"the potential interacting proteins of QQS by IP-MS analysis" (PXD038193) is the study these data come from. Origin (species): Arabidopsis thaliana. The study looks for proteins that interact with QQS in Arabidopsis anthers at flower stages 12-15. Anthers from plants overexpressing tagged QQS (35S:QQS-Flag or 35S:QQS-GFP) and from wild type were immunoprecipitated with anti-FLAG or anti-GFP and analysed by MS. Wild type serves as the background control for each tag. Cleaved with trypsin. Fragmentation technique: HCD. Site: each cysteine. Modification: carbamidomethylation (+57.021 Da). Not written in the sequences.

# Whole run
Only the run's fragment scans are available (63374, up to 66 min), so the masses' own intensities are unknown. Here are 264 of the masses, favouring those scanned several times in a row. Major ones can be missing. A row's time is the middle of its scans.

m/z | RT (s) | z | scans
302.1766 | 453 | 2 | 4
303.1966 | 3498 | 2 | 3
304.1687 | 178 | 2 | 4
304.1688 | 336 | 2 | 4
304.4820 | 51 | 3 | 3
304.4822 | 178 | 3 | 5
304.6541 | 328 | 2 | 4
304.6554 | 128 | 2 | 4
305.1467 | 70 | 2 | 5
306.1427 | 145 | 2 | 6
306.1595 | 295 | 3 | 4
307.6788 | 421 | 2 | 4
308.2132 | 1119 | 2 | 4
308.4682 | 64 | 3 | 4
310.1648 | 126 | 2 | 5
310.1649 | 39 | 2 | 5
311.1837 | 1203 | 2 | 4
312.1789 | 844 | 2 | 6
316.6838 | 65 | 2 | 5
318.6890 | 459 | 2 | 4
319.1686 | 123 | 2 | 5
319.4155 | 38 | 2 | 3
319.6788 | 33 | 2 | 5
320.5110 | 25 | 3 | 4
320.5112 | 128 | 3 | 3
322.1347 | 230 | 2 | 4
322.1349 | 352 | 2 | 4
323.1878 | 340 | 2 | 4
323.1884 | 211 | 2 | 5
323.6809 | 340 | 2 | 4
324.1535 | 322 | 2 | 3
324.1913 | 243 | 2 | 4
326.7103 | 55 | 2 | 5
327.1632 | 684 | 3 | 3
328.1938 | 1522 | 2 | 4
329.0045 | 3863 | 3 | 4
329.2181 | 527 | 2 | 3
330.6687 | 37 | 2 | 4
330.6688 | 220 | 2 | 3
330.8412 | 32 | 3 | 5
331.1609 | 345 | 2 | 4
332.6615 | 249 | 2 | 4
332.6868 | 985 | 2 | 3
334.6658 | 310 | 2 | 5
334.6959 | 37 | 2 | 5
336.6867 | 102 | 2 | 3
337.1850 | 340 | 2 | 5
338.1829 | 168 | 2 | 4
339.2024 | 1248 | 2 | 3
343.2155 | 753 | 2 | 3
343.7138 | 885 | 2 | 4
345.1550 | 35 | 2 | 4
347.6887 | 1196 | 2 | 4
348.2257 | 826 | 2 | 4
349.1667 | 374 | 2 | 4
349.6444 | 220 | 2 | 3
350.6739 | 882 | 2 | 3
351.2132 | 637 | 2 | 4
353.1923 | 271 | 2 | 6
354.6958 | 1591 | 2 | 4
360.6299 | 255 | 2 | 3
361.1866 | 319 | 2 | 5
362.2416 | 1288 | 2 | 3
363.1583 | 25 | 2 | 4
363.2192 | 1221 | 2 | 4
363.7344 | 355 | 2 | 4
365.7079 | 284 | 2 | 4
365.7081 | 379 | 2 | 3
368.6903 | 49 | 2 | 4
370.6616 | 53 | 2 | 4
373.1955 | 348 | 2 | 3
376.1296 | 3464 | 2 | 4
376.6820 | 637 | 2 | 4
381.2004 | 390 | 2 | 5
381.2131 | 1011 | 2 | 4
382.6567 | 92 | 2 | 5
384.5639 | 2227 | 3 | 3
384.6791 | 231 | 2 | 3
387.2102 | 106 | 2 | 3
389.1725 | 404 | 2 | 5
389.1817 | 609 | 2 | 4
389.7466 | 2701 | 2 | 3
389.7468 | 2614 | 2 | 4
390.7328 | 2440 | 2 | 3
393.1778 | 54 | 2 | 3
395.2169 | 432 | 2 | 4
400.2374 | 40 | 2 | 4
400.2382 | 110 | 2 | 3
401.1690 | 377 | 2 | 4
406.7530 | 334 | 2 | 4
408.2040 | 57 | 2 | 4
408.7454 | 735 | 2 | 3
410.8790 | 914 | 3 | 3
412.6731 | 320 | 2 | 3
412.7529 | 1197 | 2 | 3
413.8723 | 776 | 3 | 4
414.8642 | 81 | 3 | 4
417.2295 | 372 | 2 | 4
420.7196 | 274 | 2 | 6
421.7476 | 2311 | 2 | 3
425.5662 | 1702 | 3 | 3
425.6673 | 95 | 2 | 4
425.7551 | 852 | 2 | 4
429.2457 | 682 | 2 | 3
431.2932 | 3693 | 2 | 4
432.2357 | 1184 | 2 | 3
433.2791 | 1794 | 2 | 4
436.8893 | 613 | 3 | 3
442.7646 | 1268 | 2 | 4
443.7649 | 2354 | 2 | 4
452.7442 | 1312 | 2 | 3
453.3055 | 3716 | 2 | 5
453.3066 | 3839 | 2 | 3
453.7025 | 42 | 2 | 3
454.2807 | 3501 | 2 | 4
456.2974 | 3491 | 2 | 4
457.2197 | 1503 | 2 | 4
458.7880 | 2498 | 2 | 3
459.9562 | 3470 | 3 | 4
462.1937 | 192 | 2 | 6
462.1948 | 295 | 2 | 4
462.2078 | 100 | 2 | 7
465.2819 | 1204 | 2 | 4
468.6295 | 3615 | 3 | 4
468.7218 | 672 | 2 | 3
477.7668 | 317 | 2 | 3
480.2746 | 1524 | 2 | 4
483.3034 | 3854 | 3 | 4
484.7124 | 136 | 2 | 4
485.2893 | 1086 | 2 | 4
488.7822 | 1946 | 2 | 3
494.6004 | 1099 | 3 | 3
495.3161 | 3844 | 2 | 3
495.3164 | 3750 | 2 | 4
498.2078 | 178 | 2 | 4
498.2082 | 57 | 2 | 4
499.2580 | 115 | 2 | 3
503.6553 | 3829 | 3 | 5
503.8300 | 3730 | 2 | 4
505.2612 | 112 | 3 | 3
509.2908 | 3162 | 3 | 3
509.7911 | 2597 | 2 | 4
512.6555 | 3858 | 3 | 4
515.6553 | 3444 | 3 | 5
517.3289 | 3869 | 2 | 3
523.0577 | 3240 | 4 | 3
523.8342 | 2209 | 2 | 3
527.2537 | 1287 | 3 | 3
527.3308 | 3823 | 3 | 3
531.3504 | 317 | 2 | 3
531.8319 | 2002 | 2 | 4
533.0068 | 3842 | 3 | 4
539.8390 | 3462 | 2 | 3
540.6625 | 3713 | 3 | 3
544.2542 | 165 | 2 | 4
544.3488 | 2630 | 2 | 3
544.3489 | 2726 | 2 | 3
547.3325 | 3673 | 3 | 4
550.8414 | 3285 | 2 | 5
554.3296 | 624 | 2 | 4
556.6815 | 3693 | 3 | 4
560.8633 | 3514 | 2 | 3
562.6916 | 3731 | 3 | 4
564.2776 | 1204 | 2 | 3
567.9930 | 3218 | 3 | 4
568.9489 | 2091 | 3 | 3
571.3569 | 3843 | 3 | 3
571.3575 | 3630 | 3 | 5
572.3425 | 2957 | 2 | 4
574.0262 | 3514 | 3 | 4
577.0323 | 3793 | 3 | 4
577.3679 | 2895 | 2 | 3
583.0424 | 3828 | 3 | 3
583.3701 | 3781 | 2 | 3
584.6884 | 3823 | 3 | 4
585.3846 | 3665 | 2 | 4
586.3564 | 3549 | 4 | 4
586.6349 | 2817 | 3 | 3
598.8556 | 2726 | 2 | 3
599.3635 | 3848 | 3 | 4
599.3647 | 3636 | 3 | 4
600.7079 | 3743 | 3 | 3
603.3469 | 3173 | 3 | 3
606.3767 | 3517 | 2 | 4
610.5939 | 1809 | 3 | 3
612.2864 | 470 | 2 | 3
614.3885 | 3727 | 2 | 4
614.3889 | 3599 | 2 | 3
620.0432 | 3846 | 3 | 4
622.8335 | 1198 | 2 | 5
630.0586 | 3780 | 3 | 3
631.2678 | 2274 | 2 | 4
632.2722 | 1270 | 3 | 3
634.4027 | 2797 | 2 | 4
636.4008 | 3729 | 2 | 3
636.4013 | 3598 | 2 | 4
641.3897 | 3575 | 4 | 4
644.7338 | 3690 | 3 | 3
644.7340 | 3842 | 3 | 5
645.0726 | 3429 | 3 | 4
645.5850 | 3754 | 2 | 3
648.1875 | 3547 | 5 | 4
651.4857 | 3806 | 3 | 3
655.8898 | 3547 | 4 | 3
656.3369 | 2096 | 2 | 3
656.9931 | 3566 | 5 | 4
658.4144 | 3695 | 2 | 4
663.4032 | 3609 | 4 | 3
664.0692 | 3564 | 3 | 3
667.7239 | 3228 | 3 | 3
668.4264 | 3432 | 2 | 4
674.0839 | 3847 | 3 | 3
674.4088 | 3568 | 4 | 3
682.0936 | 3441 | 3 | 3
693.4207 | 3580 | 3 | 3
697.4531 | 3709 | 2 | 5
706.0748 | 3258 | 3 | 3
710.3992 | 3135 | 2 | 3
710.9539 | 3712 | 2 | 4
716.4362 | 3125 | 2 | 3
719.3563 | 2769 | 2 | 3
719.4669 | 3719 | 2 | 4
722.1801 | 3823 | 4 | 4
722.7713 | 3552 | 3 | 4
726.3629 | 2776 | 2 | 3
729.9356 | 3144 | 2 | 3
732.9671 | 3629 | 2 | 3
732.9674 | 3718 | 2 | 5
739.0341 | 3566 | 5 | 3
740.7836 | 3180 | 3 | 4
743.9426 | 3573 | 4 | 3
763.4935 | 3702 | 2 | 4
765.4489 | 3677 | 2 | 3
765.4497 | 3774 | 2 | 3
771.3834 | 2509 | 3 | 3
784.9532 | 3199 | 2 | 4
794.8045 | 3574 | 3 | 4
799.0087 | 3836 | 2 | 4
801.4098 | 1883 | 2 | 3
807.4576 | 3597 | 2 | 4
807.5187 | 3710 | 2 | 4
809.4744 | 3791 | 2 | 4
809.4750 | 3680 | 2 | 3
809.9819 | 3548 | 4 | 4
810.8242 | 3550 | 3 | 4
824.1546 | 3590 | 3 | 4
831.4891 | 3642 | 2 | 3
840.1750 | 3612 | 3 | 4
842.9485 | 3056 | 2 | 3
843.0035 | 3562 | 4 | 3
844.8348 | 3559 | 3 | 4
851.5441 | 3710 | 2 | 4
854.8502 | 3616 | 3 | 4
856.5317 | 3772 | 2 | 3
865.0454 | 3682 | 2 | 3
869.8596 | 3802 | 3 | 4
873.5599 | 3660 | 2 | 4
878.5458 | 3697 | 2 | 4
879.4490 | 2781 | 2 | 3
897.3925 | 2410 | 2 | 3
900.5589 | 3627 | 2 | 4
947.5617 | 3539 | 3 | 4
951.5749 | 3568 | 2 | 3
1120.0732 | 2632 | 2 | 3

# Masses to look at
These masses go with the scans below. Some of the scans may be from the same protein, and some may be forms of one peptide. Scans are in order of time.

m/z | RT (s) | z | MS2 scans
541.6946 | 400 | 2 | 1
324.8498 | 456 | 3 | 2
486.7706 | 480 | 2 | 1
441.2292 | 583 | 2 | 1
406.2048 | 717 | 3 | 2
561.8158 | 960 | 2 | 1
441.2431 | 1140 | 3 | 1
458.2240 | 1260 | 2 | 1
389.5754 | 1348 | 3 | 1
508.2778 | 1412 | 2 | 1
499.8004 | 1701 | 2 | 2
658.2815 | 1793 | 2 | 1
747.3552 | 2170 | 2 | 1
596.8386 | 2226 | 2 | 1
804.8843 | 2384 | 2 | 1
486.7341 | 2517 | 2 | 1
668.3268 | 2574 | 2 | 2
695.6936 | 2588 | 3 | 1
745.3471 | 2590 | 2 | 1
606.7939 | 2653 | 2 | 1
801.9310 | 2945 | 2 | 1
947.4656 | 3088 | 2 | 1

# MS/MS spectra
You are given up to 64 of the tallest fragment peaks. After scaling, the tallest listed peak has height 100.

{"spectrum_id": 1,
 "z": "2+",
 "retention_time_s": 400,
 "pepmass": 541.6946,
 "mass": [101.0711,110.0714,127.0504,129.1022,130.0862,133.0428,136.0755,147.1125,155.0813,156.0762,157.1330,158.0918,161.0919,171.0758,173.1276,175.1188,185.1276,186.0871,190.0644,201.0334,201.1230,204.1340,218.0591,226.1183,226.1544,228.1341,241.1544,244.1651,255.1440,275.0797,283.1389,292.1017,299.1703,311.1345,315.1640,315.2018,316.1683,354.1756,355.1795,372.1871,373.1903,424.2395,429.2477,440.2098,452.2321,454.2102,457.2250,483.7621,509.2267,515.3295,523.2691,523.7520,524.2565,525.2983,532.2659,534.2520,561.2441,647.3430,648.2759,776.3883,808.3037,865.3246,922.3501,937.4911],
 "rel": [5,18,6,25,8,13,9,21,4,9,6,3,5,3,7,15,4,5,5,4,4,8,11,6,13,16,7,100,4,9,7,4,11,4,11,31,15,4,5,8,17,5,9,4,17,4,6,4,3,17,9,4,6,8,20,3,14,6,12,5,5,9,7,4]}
Identified fragments:
133.04 a1
158.09 y1-17
175.12 y1
190.06 a2
218.06 b2
275.08 b3
561.24 y4
648.28 y5
808.30 y6
865.32 y7
922.35 y8
Peptide: CGGCSPCER
Posterior probability: 99%
Other possibilities: n/a
Source protein: Cinnamyl alcohol dehydrogenase 5 (CAD5, O49482)

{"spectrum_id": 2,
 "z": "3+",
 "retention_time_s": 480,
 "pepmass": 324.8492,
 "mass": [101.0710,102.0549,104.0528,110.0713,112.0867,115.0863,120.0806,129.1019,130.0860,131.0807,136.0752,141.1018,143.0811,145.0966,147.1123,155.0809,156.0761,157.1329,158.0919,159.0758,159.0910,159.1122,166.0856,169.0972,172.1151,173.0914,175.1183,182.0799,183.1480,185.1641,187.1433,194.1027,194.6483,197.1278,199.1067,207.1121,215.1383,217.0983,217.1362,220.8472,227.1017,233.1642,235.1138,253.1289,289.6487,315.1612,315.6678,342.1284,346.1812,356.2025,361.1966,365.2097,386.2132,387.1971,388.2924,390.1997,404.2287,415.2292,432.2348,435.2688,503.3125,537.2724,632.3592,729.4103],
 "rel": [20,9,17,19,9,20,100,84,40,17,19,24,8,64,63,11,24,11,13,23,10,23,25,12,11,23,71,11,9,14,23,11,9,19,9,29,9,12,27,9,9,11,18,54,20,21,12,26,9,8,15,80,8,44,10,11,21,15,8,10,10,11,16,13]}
Identified fragments:
102.05 Imm-E
129.10 y1-18
130.09 y1-17
145.10 a2
147.11 y1
155.08 b2-18
173.09 b2
194.65 y3^2+
342.13 int PED
356.20 y6-18^2+
365.21 y6^2+
388.29 y3
503.31 y4
632.36 y5
729.41 y6
Peptide: TAAPEDLKK
Posterior probability: 99%
Other possibilities: n/a
Source protein: Chaperone protein dnaJ 2 (ATJ2, P42825)

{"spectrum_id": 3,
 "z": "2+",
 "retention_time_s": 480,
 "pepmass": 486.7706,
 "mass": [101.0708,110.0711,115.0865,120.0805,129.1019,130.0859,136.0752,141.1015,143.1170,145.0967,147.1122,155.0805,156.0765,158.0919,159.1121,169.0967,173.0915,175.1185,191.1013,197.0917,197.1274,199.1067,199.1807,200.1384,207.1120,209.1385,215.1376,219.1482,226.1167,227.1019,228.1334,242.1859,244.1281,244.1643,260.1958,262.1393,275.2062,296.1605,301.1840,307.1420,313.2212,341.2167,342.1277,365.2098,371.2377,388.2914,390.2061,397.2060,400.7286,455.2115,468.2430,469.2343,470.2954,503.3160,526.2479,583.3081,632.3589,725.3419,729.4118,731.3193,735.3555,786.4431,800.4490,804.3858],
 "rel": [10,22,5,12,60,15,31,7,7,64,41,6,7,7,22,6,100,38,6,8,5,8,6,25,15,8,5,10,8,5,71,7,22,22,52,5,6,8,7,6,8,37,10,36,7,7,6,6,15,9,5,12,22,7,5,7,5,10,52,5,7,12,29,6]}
The same neutral mass as scan 2, at another charge and at about the same time. The peaks in common include that scan's b2, y1, y3, y4, y5, y6 and y6^2+.
Identified fragments:
129.10 y1-18
130.09 y1-17
145.10 a2
147.11 y1
155.08 b2-18
173.09 b2
226.12 b3-18
244.13 b3
275.21 y2
342.13 int PED
365.21 y6^2+
388.29 y3
400.73 y7^2+
455.21 int PEDL
503.32 y4
583.31 int PEDLK
632.36 y5
729.41 y6
800.45 y7
Peptide: TAAPEDLKK
Posterior probability: 99%
Other possibilities: n/a
Source protein: Chaperone protein dnaJ 2 (ATJ2, P42825)

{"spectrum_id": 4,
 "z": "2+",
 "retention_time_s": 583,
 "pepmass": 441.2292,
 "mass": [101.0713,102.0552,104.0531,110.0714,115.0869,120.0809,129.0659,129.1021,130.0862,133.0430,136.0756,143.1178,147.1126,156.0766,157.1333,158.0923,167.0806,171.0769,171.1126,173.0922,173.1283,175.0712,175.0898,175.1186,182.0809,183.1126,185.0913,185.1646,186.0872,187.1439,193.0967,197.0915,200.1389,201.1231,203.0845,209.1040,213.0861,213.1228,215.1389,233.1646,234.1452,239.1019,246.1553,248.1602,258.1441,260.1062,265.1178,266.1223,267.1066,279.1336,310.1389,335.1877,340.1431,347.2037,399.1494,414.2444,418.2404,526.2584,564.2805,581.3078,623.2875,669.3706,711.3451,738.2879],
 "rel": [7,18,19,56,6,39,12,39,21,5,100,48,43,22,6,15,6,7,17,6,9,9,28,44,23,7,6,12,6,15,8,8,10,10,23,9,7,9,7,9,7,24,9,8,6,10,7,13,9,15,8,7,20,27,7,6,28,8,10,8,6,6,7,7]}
Identified fragments:
101.07 Imm-Q
102.06 Imm-E
110.07 Imm-H
143.12 a2
156.08 y1
171.11 b2
266.12 y2-18
267.11 y2-17
526.26 y4
711.35 y6
Peptide: AVNALEQH
Posterior probability: 25%
Other possibilities: HAGTPSPSK - 15%
Source protein: UDP-arabinopyranose mutase 1 (RGP1, Q9SRT9) (or a close relative), if the peptide is right

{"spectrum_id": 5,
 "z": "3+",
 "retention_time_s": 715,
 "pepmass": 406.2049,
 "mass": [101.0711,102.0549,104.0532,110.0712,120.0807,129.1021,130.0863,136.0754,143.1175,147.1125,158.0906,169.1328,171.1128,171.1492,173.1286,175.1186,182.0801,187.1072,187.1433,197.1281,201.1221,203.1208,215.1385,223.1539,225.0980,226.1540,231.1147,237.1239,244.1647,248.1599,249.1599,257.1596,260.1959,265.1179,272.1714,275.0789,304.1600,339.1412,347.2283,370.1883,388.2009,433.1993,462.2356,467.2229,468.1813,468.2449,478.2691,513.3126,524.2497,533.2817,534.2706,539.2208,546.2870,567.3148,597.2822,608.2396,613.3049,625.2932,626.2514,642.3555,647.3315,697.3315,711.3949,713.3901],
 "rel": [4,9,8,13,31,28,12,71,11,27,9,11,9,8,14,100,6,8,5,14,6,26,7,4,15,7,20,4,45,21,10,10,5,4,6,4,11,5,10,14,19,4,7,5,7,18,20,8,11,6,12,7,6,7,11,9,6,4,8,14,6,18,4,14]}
Identified fragments:
102.05 Imm-E
104.05 Imm-M
110.07 Imm-H
129.10 y1-18
130.09 y1-17
147.11 y1
225.10 b2
248.16 y2
339.14 b4
347.23 y3
468.18 b5
468.24 y9^2+
478.27 y4
539.22 b6
608.24 b7-18
626.25 b7
Peptide: SHGGEASIMVTK
Posterior probability: 99%
Other possibilities: n/a
Source protein: Mannose-1-phosphate guanylyltransferase 1 (CYT1, O22287)

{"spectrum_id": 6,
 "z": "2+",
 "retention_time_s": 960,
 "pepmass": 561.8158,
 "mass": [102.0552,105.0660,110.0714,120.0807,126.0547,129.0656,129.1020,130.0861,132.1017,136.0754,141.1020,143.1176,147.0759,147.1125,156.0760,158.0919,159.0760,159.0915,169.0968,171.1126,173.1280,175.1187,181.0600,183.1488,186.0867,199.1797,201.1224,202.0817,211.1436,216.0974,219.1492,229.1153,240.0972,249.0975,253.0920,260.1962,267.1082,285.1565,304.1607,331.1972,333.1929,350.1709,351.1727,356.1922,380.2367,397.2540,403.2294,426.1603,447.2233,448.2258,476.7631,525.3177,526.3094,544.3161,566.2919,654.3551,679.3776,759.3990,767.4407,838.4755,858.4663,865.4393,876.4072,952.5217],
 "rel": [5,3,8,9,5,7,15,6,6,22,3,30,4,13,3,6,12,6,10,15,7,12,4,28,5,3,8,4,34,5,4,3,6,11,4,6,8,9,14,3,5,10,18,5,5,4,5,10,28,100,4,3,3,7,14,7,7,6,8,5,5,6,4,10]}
Identified fragments:
102.06 Imm-E
110.07 Imm-H
129.10 y1-18
130.09 y1-17
143.12 a2
147.11 y1
171.11 b2
260.20 y2
285.16 b3
356.19 b4
397.25 y3
476.76 y8^2+
525.32 y4
654.36 y5
767.44 y6
838.48 y7
952.52 y8
Peptide: AVNALEQHIK
Posterior probability: 99%
Other possibilities: n/a
Source protein: UDP-arabinopyranose mutase 1 (RGP1, Q9SRT9) (or a close relative)

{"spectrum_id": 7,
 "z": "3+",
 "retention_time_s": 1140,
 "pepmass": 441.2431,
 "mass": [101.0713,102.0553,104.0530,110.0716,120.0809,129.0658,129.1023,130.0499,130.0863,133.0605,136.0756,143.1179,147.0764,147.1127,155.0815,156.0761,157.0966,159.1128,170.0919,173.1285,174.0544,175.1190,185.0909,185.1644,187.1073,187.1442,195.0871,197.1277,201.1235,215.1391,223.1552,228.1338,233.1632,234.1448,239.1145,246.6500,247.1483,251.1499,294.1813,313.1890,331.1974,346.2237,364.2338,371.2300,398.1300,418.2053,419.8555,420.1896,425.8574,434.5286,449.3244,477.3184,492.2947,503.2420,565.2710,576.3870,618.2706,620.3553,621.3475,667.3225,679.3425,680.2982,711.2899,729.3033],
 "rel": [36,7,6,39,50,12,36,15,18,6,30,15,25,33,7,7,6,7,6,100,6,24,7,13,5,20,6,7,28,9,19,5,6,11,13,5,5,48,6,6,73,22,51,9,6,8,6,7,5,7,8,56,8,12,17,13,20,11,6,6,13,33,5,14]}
Identified fragments:
101.07 Imm-Q
110.07 Imm-H
129.10 y1-18
130.09 y1-17
147.11 y1
157.10 y3-18^2+
223.16 a2
234.14 y2
251.15 b2
313.19 y3-18
331.20 y3
346.22 b3-18
364.23 b3
449.32 a4
477.32 b4
503.24 y5
576.39 b5
618.27 y6
729.30 y7-17
Peptide: HLIIVQDGDPSK
Posterior probability: 99%
Other possibilities: n/a
Source protein: UDP-arabinopyranose mutase 1 (RGP1, Q9SRT9) (or a close relative)

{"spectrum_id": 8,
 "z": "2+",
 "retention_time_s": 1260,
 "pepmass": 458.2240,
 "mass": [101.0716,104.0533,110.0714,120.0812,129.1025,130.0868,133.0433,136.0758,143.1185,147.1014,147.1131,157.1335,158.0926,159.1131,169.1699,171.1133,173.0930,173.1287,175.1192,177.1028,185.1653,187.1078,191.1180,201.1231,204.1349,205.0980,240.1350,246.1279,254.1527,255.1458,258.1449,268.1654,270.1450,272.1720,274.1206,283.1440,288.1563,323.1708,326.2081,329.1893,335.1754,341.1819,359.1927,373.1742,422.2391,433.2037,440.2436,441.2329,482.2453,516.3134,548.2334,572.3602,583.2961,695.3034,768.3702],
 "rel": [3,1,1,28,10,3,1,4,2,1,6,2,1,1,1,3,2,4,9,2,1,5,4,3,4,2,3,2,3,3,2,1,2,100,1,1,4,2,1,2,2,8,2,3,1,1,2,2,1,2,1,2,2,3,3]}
Identified fragments:
101.07 Imm-Q
104.05 Imm-M
120.08 Imm-F
129.10 y1-18
130.09 y1-17
147.11 y1
177.10 a2
187.11 y2-17
204.13 y2
205.10 b2
283.14 y5-18^2+
335.18 y3
482.25 y4
583.30 y5
768.37 y7
Peptide: FGQTFMGK
Posterior probability: 99%
Other possibilities: n/a
Source protein: Expansin-A6 (EXPA6, Q38865)

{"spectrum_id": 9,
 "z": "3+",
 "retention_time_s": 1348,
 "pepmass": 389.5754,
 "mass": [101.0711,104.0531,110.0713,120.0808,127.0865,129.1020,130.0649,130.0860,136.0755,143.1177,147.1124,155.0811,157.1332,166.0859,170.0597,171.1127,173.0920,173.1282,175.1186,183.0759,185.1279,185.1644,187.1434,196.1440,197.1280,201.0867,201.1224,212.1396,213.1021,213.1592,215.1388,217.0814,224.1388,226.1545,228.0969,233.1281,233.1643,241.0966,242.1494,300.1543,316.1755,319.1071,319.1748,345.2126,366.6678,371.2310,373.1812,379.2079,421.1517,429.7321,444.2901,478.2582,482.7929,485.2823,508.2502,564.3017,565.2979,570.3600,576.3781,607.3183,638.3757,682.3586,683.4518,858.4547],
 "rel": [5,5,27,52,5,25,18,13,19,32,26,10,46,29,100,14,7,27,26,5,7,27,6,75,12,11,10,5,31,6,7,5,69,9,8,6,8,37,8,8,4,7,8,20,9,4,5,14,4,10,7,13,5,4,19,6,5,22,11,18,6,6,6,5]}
Identified fragments:
129.10 y1-18
130.09 y1-17
147.11 y1
157.13 a2
185.13 b2
345.21 y3
482.79 y9-18^2+
570.36 y5
Peptide: AIEAVLPKPTK
Posterior probability: 85%
Other possibilities: n/a
Source protein: Chaperone protein dnaJ 2 (ATJ2, P42825)

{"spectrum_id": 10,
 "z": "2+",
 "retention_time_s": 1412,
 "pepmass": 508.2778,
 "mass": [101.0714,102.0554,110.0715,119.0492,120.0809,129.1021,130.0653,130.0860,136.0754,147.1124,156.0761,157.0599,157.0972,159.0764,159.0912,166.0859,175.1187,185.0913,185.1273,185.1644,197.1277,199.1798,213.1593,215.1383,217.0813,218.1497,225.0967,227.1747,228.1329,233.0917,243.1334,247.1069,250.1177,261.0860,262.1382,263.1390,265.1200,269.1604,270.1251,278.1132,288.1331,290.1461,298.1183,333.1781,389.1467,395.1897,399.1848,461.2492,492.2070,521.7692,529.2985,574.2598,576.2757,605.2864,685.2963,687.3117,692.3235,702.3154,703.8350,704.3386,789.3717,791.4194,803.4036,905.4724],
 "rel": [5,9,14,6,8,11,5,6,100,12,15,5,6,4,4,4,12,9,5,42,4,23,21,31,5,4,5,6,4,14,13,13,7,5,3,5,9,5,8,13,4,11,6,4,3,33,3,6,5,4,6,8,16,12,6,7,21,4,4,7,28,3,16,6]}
Identified fragments:
175.12 y1
199.18 a2
227.17 b2
290.15 y2
395.19 y7^2+
492.21 y4
605.29 y5
692.32 y6
789.37 y7
Peptide: ILPSLSDDR
Posterior probability: 90%
Other possibilities: n/a
Source protein: Serine/threonine-protein kinase VIK (VIK, Q9XI87)

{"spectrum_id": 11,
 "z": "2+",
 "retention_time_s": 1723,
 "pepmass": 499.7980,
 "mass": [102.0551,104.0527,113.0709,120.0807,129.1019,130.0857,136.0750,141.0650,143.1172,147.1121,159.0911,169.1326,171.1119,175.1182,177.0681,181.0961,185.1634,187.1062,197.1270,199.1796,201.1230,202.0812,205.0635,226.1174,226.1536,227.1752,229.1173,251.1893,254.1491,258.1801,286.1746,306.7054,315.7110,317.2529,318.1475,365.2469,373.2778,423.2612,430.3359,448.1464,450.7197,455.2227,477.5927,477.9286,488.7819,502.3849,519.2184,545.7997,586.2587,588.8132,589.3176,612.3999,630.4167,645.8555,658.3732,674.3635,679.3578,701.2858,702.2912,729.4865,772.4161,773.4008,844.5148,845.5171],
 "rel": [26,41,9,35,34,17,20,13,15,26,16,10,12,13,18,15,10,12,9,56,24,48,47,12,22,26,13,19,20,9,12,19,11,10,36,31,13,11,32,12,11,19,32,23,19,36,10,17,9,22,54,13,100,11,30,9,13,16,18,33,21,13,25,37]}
Identified fragments:
129.10 y1-18
130.09 y1-17
147.11 y1
199.18 a2
227.18 b2
658.37 y6
772.42 y7
Peptide: LLNPSVLDK
Posterior probability: 40%
Other possibilities: n/a
Source protein: Mannose-1-phosphate guanylyltransferase 1 (CYT1, O22287), if the peptide is right

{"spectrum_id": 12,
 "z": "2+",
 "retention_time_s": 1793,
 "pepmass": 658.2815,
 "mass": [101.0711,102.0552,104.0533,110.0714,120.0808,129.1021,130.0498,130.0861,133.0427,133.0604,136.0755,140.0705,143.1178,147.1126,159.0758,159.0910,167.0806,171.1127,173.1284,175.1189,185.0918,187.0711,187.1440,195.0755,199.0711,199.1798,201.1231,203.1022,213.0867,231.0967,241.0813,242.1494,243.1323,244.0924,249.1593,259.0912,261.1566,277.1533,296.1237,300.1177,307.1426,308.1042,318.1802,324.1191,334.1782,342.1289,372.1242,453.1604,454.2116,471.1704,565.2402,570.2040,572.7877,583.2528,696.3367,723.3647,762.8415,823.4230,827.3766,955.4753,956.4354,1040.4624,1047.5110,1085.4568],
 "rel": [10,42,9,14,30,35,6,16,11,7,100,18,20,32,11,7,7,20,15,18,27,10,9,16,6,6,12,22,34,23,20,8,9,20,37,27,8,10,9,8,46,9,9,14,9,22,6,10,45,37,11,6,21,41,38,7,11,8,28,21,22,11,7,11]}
Identified fragments:
102.06 a1
104.05 Imm-M
120.08 Imm-F
129.10 y1-18
130.09 y1-17
133.04 Imm-C(cam)
147.11 y1
203.10 a2
213.09 b2-18
231.10 b2
241.08 int EE-18
243.13 int LE
259.09 int EE
307.14 y2
308.10 int FC
342.13 b3-18
454.21 y3
471.17 b4-18
565.24 y4-18
583.25 y4
696.34 y5
827.38 y6
1085.46 y8
Peptide: ETEEMLEFCK
Posterior probability: 99%
Other possibilities: n/a
Source protein: Cinnamyl alcohol dehydrogenase 5 (CAD5, O49482)

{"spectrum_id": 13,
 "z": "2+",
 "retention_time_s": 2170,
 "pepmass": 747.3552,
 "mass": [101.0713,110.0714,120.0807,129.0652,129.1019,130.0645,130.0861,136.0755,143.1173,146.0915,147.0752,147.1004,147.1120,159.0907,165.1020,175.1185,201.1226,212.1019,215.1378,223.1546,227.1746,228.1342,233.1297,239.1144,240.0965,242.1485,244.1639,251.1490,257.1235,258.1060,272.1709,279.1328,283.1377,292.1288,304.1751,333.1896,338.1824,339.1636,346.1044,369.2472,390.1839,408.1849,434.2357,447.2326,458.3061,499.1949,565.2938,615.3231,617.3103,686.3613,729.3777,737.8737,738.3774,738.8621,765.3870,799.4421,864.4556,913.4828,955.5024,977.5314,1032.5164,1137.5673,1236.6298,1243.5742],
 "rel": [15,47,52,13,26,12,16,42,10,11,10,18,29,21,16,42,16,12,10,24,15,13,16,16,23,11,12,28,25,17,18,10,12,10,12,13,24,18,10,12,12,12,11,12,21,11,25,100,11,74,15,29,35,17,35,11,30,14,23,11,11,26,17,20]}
Identified fragments:
129.10 y1-18
130.09 y1-17
147.08 a2
147.11 y1
159.09 Imm-W
258.11 b3-18
283.14 int PAN
333.19 y2
447.23 y3
615.32 y5
686.36 y6
799.44 y7
913.48 y8
Peptide: SSTSW[Dioxidation]NIAPANWK
Posterior probability: 90%
Other possibilities: n/a
Source protein: Expansin-A6 (EXPA6, Q38865)

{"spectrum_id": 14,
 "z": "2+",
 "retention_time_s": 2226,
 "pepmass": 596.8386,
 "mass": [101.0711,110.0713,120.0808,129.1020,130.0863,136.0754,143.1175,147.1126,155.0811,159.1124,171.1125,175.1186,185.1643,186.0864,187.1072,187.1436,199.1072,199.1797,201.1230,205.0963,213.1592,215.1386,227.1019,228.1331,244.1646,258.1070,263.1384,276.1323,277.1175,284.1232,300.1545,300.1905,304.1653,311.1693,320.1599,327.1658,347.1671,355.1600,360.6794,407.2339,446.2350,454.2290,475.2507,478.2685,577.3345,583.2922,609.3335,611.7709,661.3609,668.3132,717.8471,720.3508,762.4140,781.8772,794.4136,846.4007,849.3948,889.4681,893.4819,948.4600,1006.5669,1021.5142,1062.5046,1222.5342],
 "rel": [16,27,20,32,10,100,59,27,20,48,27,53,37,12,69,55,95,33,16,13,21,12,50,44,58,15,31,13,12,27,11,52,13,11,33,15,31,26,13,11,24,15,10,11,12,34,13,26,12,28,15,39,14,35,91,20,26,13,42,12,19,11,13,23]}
Identified fragments:
101.07 Imm-Q
120.08 Imm-F
159.11 a2
175.12 y1
187.11 b2
300.19 b3
609.33 y5
794.41 y7
893.48 y8
1006.57 y9
Peptide: SVLVGQSLSFR
Posterior probability: 99%
Other possibilities: n/a
Source protein: Expansin-A6 (EXPA6, Q38865)

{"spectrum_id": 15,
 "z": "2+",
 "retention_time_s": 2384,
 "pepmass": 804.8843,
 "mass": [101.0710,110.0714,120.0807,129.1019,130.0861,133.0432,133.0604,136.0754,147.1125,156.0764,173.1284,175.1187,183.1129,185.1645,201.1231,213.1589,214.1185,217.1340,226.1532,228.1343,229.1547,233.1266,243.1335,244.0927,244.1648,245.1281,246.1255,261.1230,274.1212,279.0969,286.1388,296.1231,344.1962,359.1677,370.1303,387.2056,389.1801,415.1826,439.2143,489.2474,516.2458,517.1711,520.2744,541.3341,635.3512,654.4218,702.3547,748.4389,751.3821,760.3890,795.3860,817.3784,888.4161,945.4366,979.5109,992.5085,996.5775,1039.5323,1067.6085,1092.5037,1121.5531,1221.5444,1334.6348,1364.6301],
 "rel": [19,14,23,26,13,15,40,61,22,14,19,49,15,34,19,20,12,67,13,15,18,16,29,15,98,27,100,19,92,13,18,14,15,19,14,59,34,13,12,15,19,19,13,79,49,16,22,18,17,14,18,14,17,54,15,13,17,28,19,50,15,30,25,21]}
Identified fragments:
101.07 Imm-Q
120.08 Imm-F
133.04 a1
175.12 y1
244.09 int GAD
246.13 a2
274.12 b2
286.14 int ADV
387.21 b3
516.25 b4
702.35 y6
817.38 y7
888.42 y8
945.44 y9
1092.50 y10
1221.54 y11
1334.63 y12
Peptide: CLLEFGADVNAQDR via the M+1 peak
Posterior probability: 99%
Other possibilities: n/a
Source protein: Serine/threonine-protein kinase VIK (VIK, Q9XI87)

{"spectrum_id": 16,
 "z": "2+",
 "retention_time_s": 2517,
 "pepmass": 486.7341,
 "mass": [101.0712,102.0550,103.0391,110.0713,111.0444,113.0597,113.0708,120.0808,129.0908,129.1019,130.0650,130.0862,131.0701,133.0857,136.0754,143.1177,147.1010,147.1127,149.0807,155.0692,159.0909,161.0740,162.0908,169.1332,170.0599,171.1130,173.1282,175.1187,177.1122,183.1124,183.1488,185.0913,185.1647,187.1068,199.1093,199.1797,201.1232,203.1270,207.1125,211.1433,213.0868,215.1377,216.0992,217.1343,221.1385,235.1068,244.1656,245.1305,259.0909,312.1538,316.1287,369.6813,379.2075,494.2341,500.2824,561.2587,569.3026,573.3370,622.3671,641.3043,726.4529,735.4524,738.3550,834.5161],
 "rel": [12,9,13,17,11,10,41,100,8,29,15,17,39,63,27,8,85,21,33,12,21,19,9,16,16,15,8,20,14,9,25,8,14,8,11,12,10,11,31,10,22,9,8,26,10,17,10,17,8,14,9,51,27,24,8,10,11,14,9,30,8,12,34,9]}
Identified fragments:
120.08 Imm-F
175.12 y1
207.11 a2
235.11 b2
369.68 y6^2+
379.21 y3
494.23 y4
641.30 y5
738.36 y6
Peptide: FSPFDGFR
Posterior probability: 99%
Other possibilities: n/a
Source protein: Tubulin-folding cofactor B (TFCB, Q67Z52)

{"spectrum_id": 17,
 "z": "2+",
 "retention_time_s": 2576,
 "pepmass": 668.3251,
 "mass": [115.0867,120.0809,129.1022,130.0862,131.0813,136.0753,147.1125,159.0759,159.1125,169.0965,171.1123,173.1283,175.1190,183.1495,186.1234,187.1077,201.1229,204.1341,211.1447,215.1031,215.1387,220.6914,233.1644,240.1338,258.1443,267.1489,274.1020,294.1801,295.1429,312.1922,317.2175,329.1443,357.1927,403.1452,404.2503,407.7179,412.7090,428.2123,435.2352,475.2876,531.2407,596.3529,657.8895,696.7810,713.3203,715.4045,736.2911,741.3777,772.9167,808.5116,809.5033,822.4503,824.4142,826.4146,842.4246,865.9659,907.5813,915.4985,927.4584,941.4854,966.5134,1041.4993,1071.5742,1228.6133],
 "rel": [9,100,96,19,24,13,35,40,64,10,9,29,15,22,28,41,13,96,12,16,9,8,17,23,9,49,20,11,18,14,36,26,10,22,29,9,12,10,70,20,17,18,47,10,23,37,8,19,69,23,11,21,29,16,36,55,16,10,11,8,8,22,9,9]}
Identified fragments:
120.08 Imm-F
136.08 Imm-Y
175.12 y1
267.15 a2
295.14 b2
435.24 y3
713.32 y5
826.41 y6
927.46 y7
1041.50 y8
Peptide: FFNTLYDPYR
Posterior probability: 90%
Other possibilities: n/a
Source protein: UDP-arabinopyranose mutase 1 (RGP1, Q9SRT9) (or a close relative)

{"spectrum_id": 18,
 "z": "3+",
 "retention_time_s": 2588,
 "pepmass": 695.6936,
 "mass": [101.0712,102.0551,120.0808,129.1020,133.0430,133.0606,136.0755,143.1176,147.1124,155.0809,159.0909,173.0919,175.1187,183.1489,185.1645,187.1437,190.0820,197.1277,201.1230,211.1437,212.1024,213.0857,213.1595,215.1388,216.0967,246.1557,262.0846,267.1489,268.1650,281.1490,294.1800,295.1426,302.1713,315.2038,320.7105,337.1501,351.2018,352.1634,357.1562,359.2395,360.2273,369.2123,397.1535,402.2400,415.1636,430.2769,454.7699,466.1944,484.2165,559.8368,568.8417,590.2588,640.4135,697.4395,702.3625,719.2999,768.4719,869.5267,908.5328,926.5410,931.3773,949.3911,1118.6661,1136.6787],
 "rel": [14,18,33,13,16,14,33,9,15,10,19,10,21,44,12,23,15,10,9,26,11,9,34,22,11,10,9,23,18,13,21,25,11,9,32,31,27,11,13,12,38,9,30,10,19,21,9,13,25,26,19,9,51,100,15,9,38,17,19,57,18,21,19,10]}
Identified fragments:
101.07 Imm-Q
102.06 Imm-E
133.04 Imm-C(cam)
155.08 int GP
173.09 int TA
175.12 y1
183.15 int PL-28
187.14 a2
197.13 b2-18
211.14 int PL
215.14 b2
216.10 int SQ
246.16 y2
262.08 int TC
268.17 int PLG
320.71 y6^2+
357.16 b3-18
359.24 y3
369.21 int PLGT
430.28 y4
454.77 y10-18^2+
559.84 y12-18^2+
568.84 y12^2+
590.26 b5
640.41 y6
697.44 y7
719.30 b6
768.47 y8
869.53 y9
908.53 y10-18
926.54 y10
931.38 b8-18
949.39 b8
1118.67 y12-18
1136.68 y12
Peptide: ITCSQETEPLGTAGPLALAR
Posterior probability: 99%
Other possibilities: n/a
Source protein: Mannose-1-phosphate guanylyltransferase 1 (CYT1, O22287) (or a close relative)

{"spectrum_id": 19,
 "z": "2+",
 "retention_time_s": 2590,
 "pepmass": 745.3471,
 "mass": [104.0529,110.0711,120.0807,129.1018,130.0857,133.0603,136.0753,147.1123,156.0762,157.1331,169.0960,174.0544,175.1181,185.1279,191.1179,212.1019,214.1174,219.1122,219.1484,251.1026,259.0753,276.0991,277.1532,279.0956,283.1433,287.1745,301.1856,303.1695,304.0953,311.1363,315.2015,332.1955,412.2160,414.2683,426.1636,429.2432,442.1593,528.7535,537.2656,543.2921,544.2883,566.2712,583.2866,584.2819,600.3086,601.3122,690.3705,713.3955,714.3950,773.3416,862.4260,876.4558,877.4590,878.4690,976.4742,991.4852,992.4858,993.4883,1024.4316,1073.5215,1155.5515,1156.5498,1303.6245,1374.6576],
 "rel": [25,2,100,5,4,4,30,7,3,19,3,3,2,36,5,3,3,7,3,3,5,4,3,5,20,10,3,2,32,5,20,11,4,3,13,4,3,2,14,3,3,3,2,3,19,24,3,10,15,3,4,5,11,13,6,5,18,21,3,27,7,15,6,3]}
Identified fragments:
104.05 Imm-M
120.08 Imm-F
129.10 y1-18
130.09 y1-17
147.11 y1
276.10 a3
301.19 y3
304.10 b3
414.27 y4
528.75 y10-17^2+
537.27 y10^2+
690.37 y6
862.43 y8
976.47 y9
1073.52 y10
1374.66 y13
Peptide: DGMLPNGDFELGPK
Posterior probability: 90%
Other possibilities: n/a
Source protein: Protein DUF642 L-GALACTONO-1,4-LACTONE-RESPONSIVE GENE 2 (DGR2, Q94F20) (or a close relative)

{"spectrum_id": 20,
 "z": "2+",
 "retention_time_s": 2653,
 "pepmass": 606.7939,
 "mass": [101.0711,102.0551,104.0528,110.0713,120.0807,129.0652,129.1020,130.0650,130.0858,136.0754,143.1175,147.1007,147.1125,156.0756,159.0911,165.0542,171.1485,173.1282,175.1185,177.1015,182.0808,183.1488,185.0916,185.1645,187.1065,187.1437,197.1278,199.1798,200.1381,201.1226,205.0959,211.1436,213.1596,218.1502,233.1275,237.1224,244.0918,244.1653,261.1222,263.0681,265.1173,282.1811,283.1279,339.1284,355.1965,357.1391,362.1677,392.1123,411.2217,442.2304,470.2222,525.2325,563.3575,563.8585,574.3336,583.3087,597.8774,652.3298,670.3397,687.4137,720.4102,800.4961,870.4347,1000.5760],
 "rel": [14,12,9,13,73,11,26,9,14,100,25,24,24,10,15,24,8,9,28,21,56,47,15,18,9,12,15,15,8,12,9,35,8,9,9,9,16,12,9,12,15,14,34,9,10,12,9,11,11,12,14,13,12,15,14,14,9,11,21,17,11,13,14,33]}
Identified fragments:
136.08 Imm-Y
182.08 y1
185.09 a2
265.12 y2-18
283.13 y2
339.13 b4-18
355.20 int PSGI
357.14 b4
362.17 int PYT
442.23 a5
470.22 b5
525.23 y4-18
583.31 b6
652.33 b7-18
670.34 b7
Peptide: DPSGILSPYTY
Posterior probability: 99%
Other possibilities: n/a
Source protein: Cinnamyl alcohol dehydrogenase 5 (CAD5, O49482)

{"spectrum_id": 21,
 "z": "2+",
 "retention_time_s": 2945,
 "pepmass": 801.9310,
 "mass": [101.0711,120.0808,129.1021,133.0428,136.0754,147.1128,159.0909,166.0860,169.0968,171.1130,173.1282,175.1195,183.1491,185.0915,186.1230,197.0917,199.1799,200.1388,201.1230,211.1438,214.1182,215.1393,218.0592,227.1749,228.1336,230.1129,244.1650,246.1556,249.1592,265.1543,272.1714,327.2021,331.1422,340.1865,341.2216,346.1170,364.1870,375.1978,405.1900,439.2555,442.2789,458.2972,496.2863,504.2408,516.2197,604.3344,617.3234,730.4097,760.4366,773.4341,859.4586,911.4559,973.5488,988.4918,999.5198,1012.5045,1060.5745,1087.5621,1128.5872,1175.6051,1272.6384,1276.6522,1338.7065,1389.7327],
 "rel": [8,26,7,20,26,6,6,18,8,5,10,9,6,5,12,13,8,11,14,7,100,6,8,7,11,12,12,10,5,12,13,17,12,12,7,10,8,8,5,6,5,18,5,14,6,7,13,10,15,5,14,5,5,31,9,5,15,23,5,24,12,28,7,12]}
Identified fragments:
120.08 Imm-F
166.09 y1
183.15 int PL-28
186.12 a2
197.09 b2-17
200.14 int NL-28
211.14 int PL
214.12 b2
215.14 int LT
228.13 int NL
265.15 y2
327.20 b3
340.19 int PLE
439.26 int PLEV
496.29 int RPLE
604.33 y5
760.44 y6
973.55 y8
999.52 b9
1060.57 y9
1175.61 y10
1276.65 y11
1338.71 b12
1389.73 y12
Peptide: VNLTDSNVRPLEVF
Posterior probability: 99%
Other possibilities: n/a
Source protein: Small COPII coat GTPase SAR1A (SAR1A, O04834)

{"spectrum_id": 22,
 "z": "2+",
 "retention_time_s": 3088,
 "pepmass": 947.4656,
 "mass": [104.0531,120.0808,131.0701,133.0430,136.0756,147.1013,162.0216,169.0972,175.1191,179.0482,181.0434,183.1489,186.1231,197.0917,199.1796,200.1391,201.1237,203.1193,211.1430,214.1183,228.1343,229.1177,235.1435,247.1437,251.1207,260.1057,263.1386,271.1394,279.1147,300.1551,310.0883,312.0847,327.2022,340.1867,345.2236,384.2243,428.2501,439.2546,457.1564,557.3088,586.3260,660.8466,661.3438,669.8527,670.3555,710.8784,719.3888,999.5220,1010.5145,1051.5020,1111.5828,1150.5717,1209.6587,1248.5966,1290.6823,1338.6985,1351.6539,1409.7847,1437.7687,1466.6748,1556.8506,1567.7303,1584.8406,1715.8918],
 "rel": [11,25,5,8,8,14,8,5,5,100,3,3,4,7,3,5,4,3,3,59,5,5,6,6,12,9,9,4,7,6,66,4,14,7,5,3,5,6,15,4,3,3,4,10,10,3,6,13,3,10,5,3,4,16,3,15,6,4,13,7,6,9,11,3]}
Compared with scan 21, this peptide measures about 291.07 Da heavier. Shared peaks include scan 21's b2, b3, b9 and b12. Moved by the same mass: that scan's y1 to 457.16 (y3 here), y6 to 1051.50 (y8 here), y9 to 1351.65 (y11 here), y10 to 1466.67 (y12 here), y11 to 1567.73 (y13 here).
Identified fragments:
104.05 Imm-M
120.08 Imm-F
133.04 Imm-C(cam)
179.05 y1
183.15 int PL-28
186.12 a2
197.09 b2-17
200.14 int NL-28
201.12 int EV-28
211.14 int PL
214.12 b2
228.13 int NL
229.12 int EV
247.14 int VF
251.12 int FM-28
279.11 int FM
310.09 y2
327.20 b3
340.19 int PLE
428.25 b4
439.25 int PLEV
457.16 y3
586.33 int PLEVF
660.85 b12-18^2+
661.34 b12-17^2+
669.85 b12^2+
670.36 b12^2+ isotope
710.88 b13-17^2+
719.39 b13^2+
999.52 b9
1051.50 y8
1150.57 y9
1209.66 b11
1338.70 b12
1351.65 y11
1437.77 b13
1466.67 y12
1556.85 a14
1567.73 y13
1584.84 b14
Peptide: VNLTDSNVRPLEVFMC
Posterior probability: 99%
Other possibilities: n/a
Source protein: Small COPII coat GTPase SAR1A (SAR1A, O04834)

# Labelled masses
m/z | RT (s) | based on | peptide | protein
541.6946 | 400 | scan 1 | CGGCSPCER | CAD5
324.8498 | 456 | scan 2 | TAAPEDLKK | ATJ2
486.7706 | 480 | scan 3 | TAAPEDLKK | ATJ2
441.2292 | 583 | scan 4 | AVNALEQH (only a guess) | RGP1 (or a close relative), if the peptide is right
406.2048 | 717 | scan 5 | SHGGEASIMVTK | CYT1
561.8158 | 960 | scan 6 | AVNALEQHIK | RGP1 (or a close relative)
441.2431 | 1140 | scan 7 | HLIIVQDGDPSK | RGP1 (or a close relative)
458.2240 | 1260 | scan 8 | FGQTFMGK | EXPA6
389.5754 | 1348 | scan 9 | AIEAVLPKPTK | ATJ2
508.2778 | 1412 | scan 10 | ILPSLSDDR | VIK
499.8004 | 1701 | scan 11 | LLNPSVLDK (only a guess) | CYT1, if the peptide is right
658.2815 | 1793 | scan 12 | ETEEMLEFCK | CAD5
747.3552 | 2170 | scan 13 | SSTSW[Dioxidation]NIAPANWK | EXPA6
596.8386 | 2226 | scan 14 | SVLVGQSLSFR | EXPA6
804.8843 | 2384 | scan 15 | CLLEFGADVNAQDR via the M+1 peak | VIK
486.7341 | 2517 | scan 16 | FSPFDGFR | TFCB
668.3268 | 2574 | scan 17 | FFNTLYDPYR | RGP1 (or a close relative)
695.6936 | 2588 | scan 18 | ITCSQETEPLGTAGPLALAR | CYT1 (or a close relative)
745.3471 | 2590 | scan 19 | DGMLPNGDFELGPK | DGR2 (or a close relative)
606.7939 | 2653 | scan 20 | DPSGILSPYTY | CAD5
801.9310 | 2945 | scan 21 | VNLTDSNVRPLEVF | SAR1A
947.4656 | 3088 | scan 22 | VNLTDSNVRPLEVFMC | SAR1A

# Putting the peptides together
- Scans 1, 12 and 20: 3 peptides of Cinnamyl alcohol dehydrogenase 5 (CAD5, O49482). These scans cover residues 17-27, 100-108 and 305-314 of its 357 residues.
- Scans 2, 3 and 9: 2 peptides of Chaperone protein dnaJ 2 (ATJ2, P42825). These scans cover residues 24-32 and 354-364 of its 419 residues.
- Scans 5 and 18: 2 peptides of Mannose-1-phosphate guanylyltransferase 1 (CYT1, O22287). These scans cover residues 75-94 and 127-138 of its 361 residues. 1 of the peptides could also come from a close relative. Scan 11 may belong here too.
- Scans 6, 7 and 17: 3 peptides of UDP-arabinopyranose mutase 1 (RGP1, Q9SRT9). These scans cover residues 46-57, 123-132 and 142-151 of its 357 residues. Each could also come from a close relative. Scan 4 may belong here too.
- Scans 8, 13 and 14: 3 peptides of Expansin-A6 (EXPA6, Q38865). These scans cover residues 215-225 and 233-253 of its 257 residues.
- Scans 10 and 15: 2 peptides of Serine/threonine-protein kinase VIK (VIK, Q9XI87). These scans cover residues 89-102 and 191-199 of its 438 residues.
- Scans 21 and 22: 2 peptides of Small COPII coat GTPase SAR1A (SAR1A, O04834). These scans cover residues 158-173 of its 193 residues.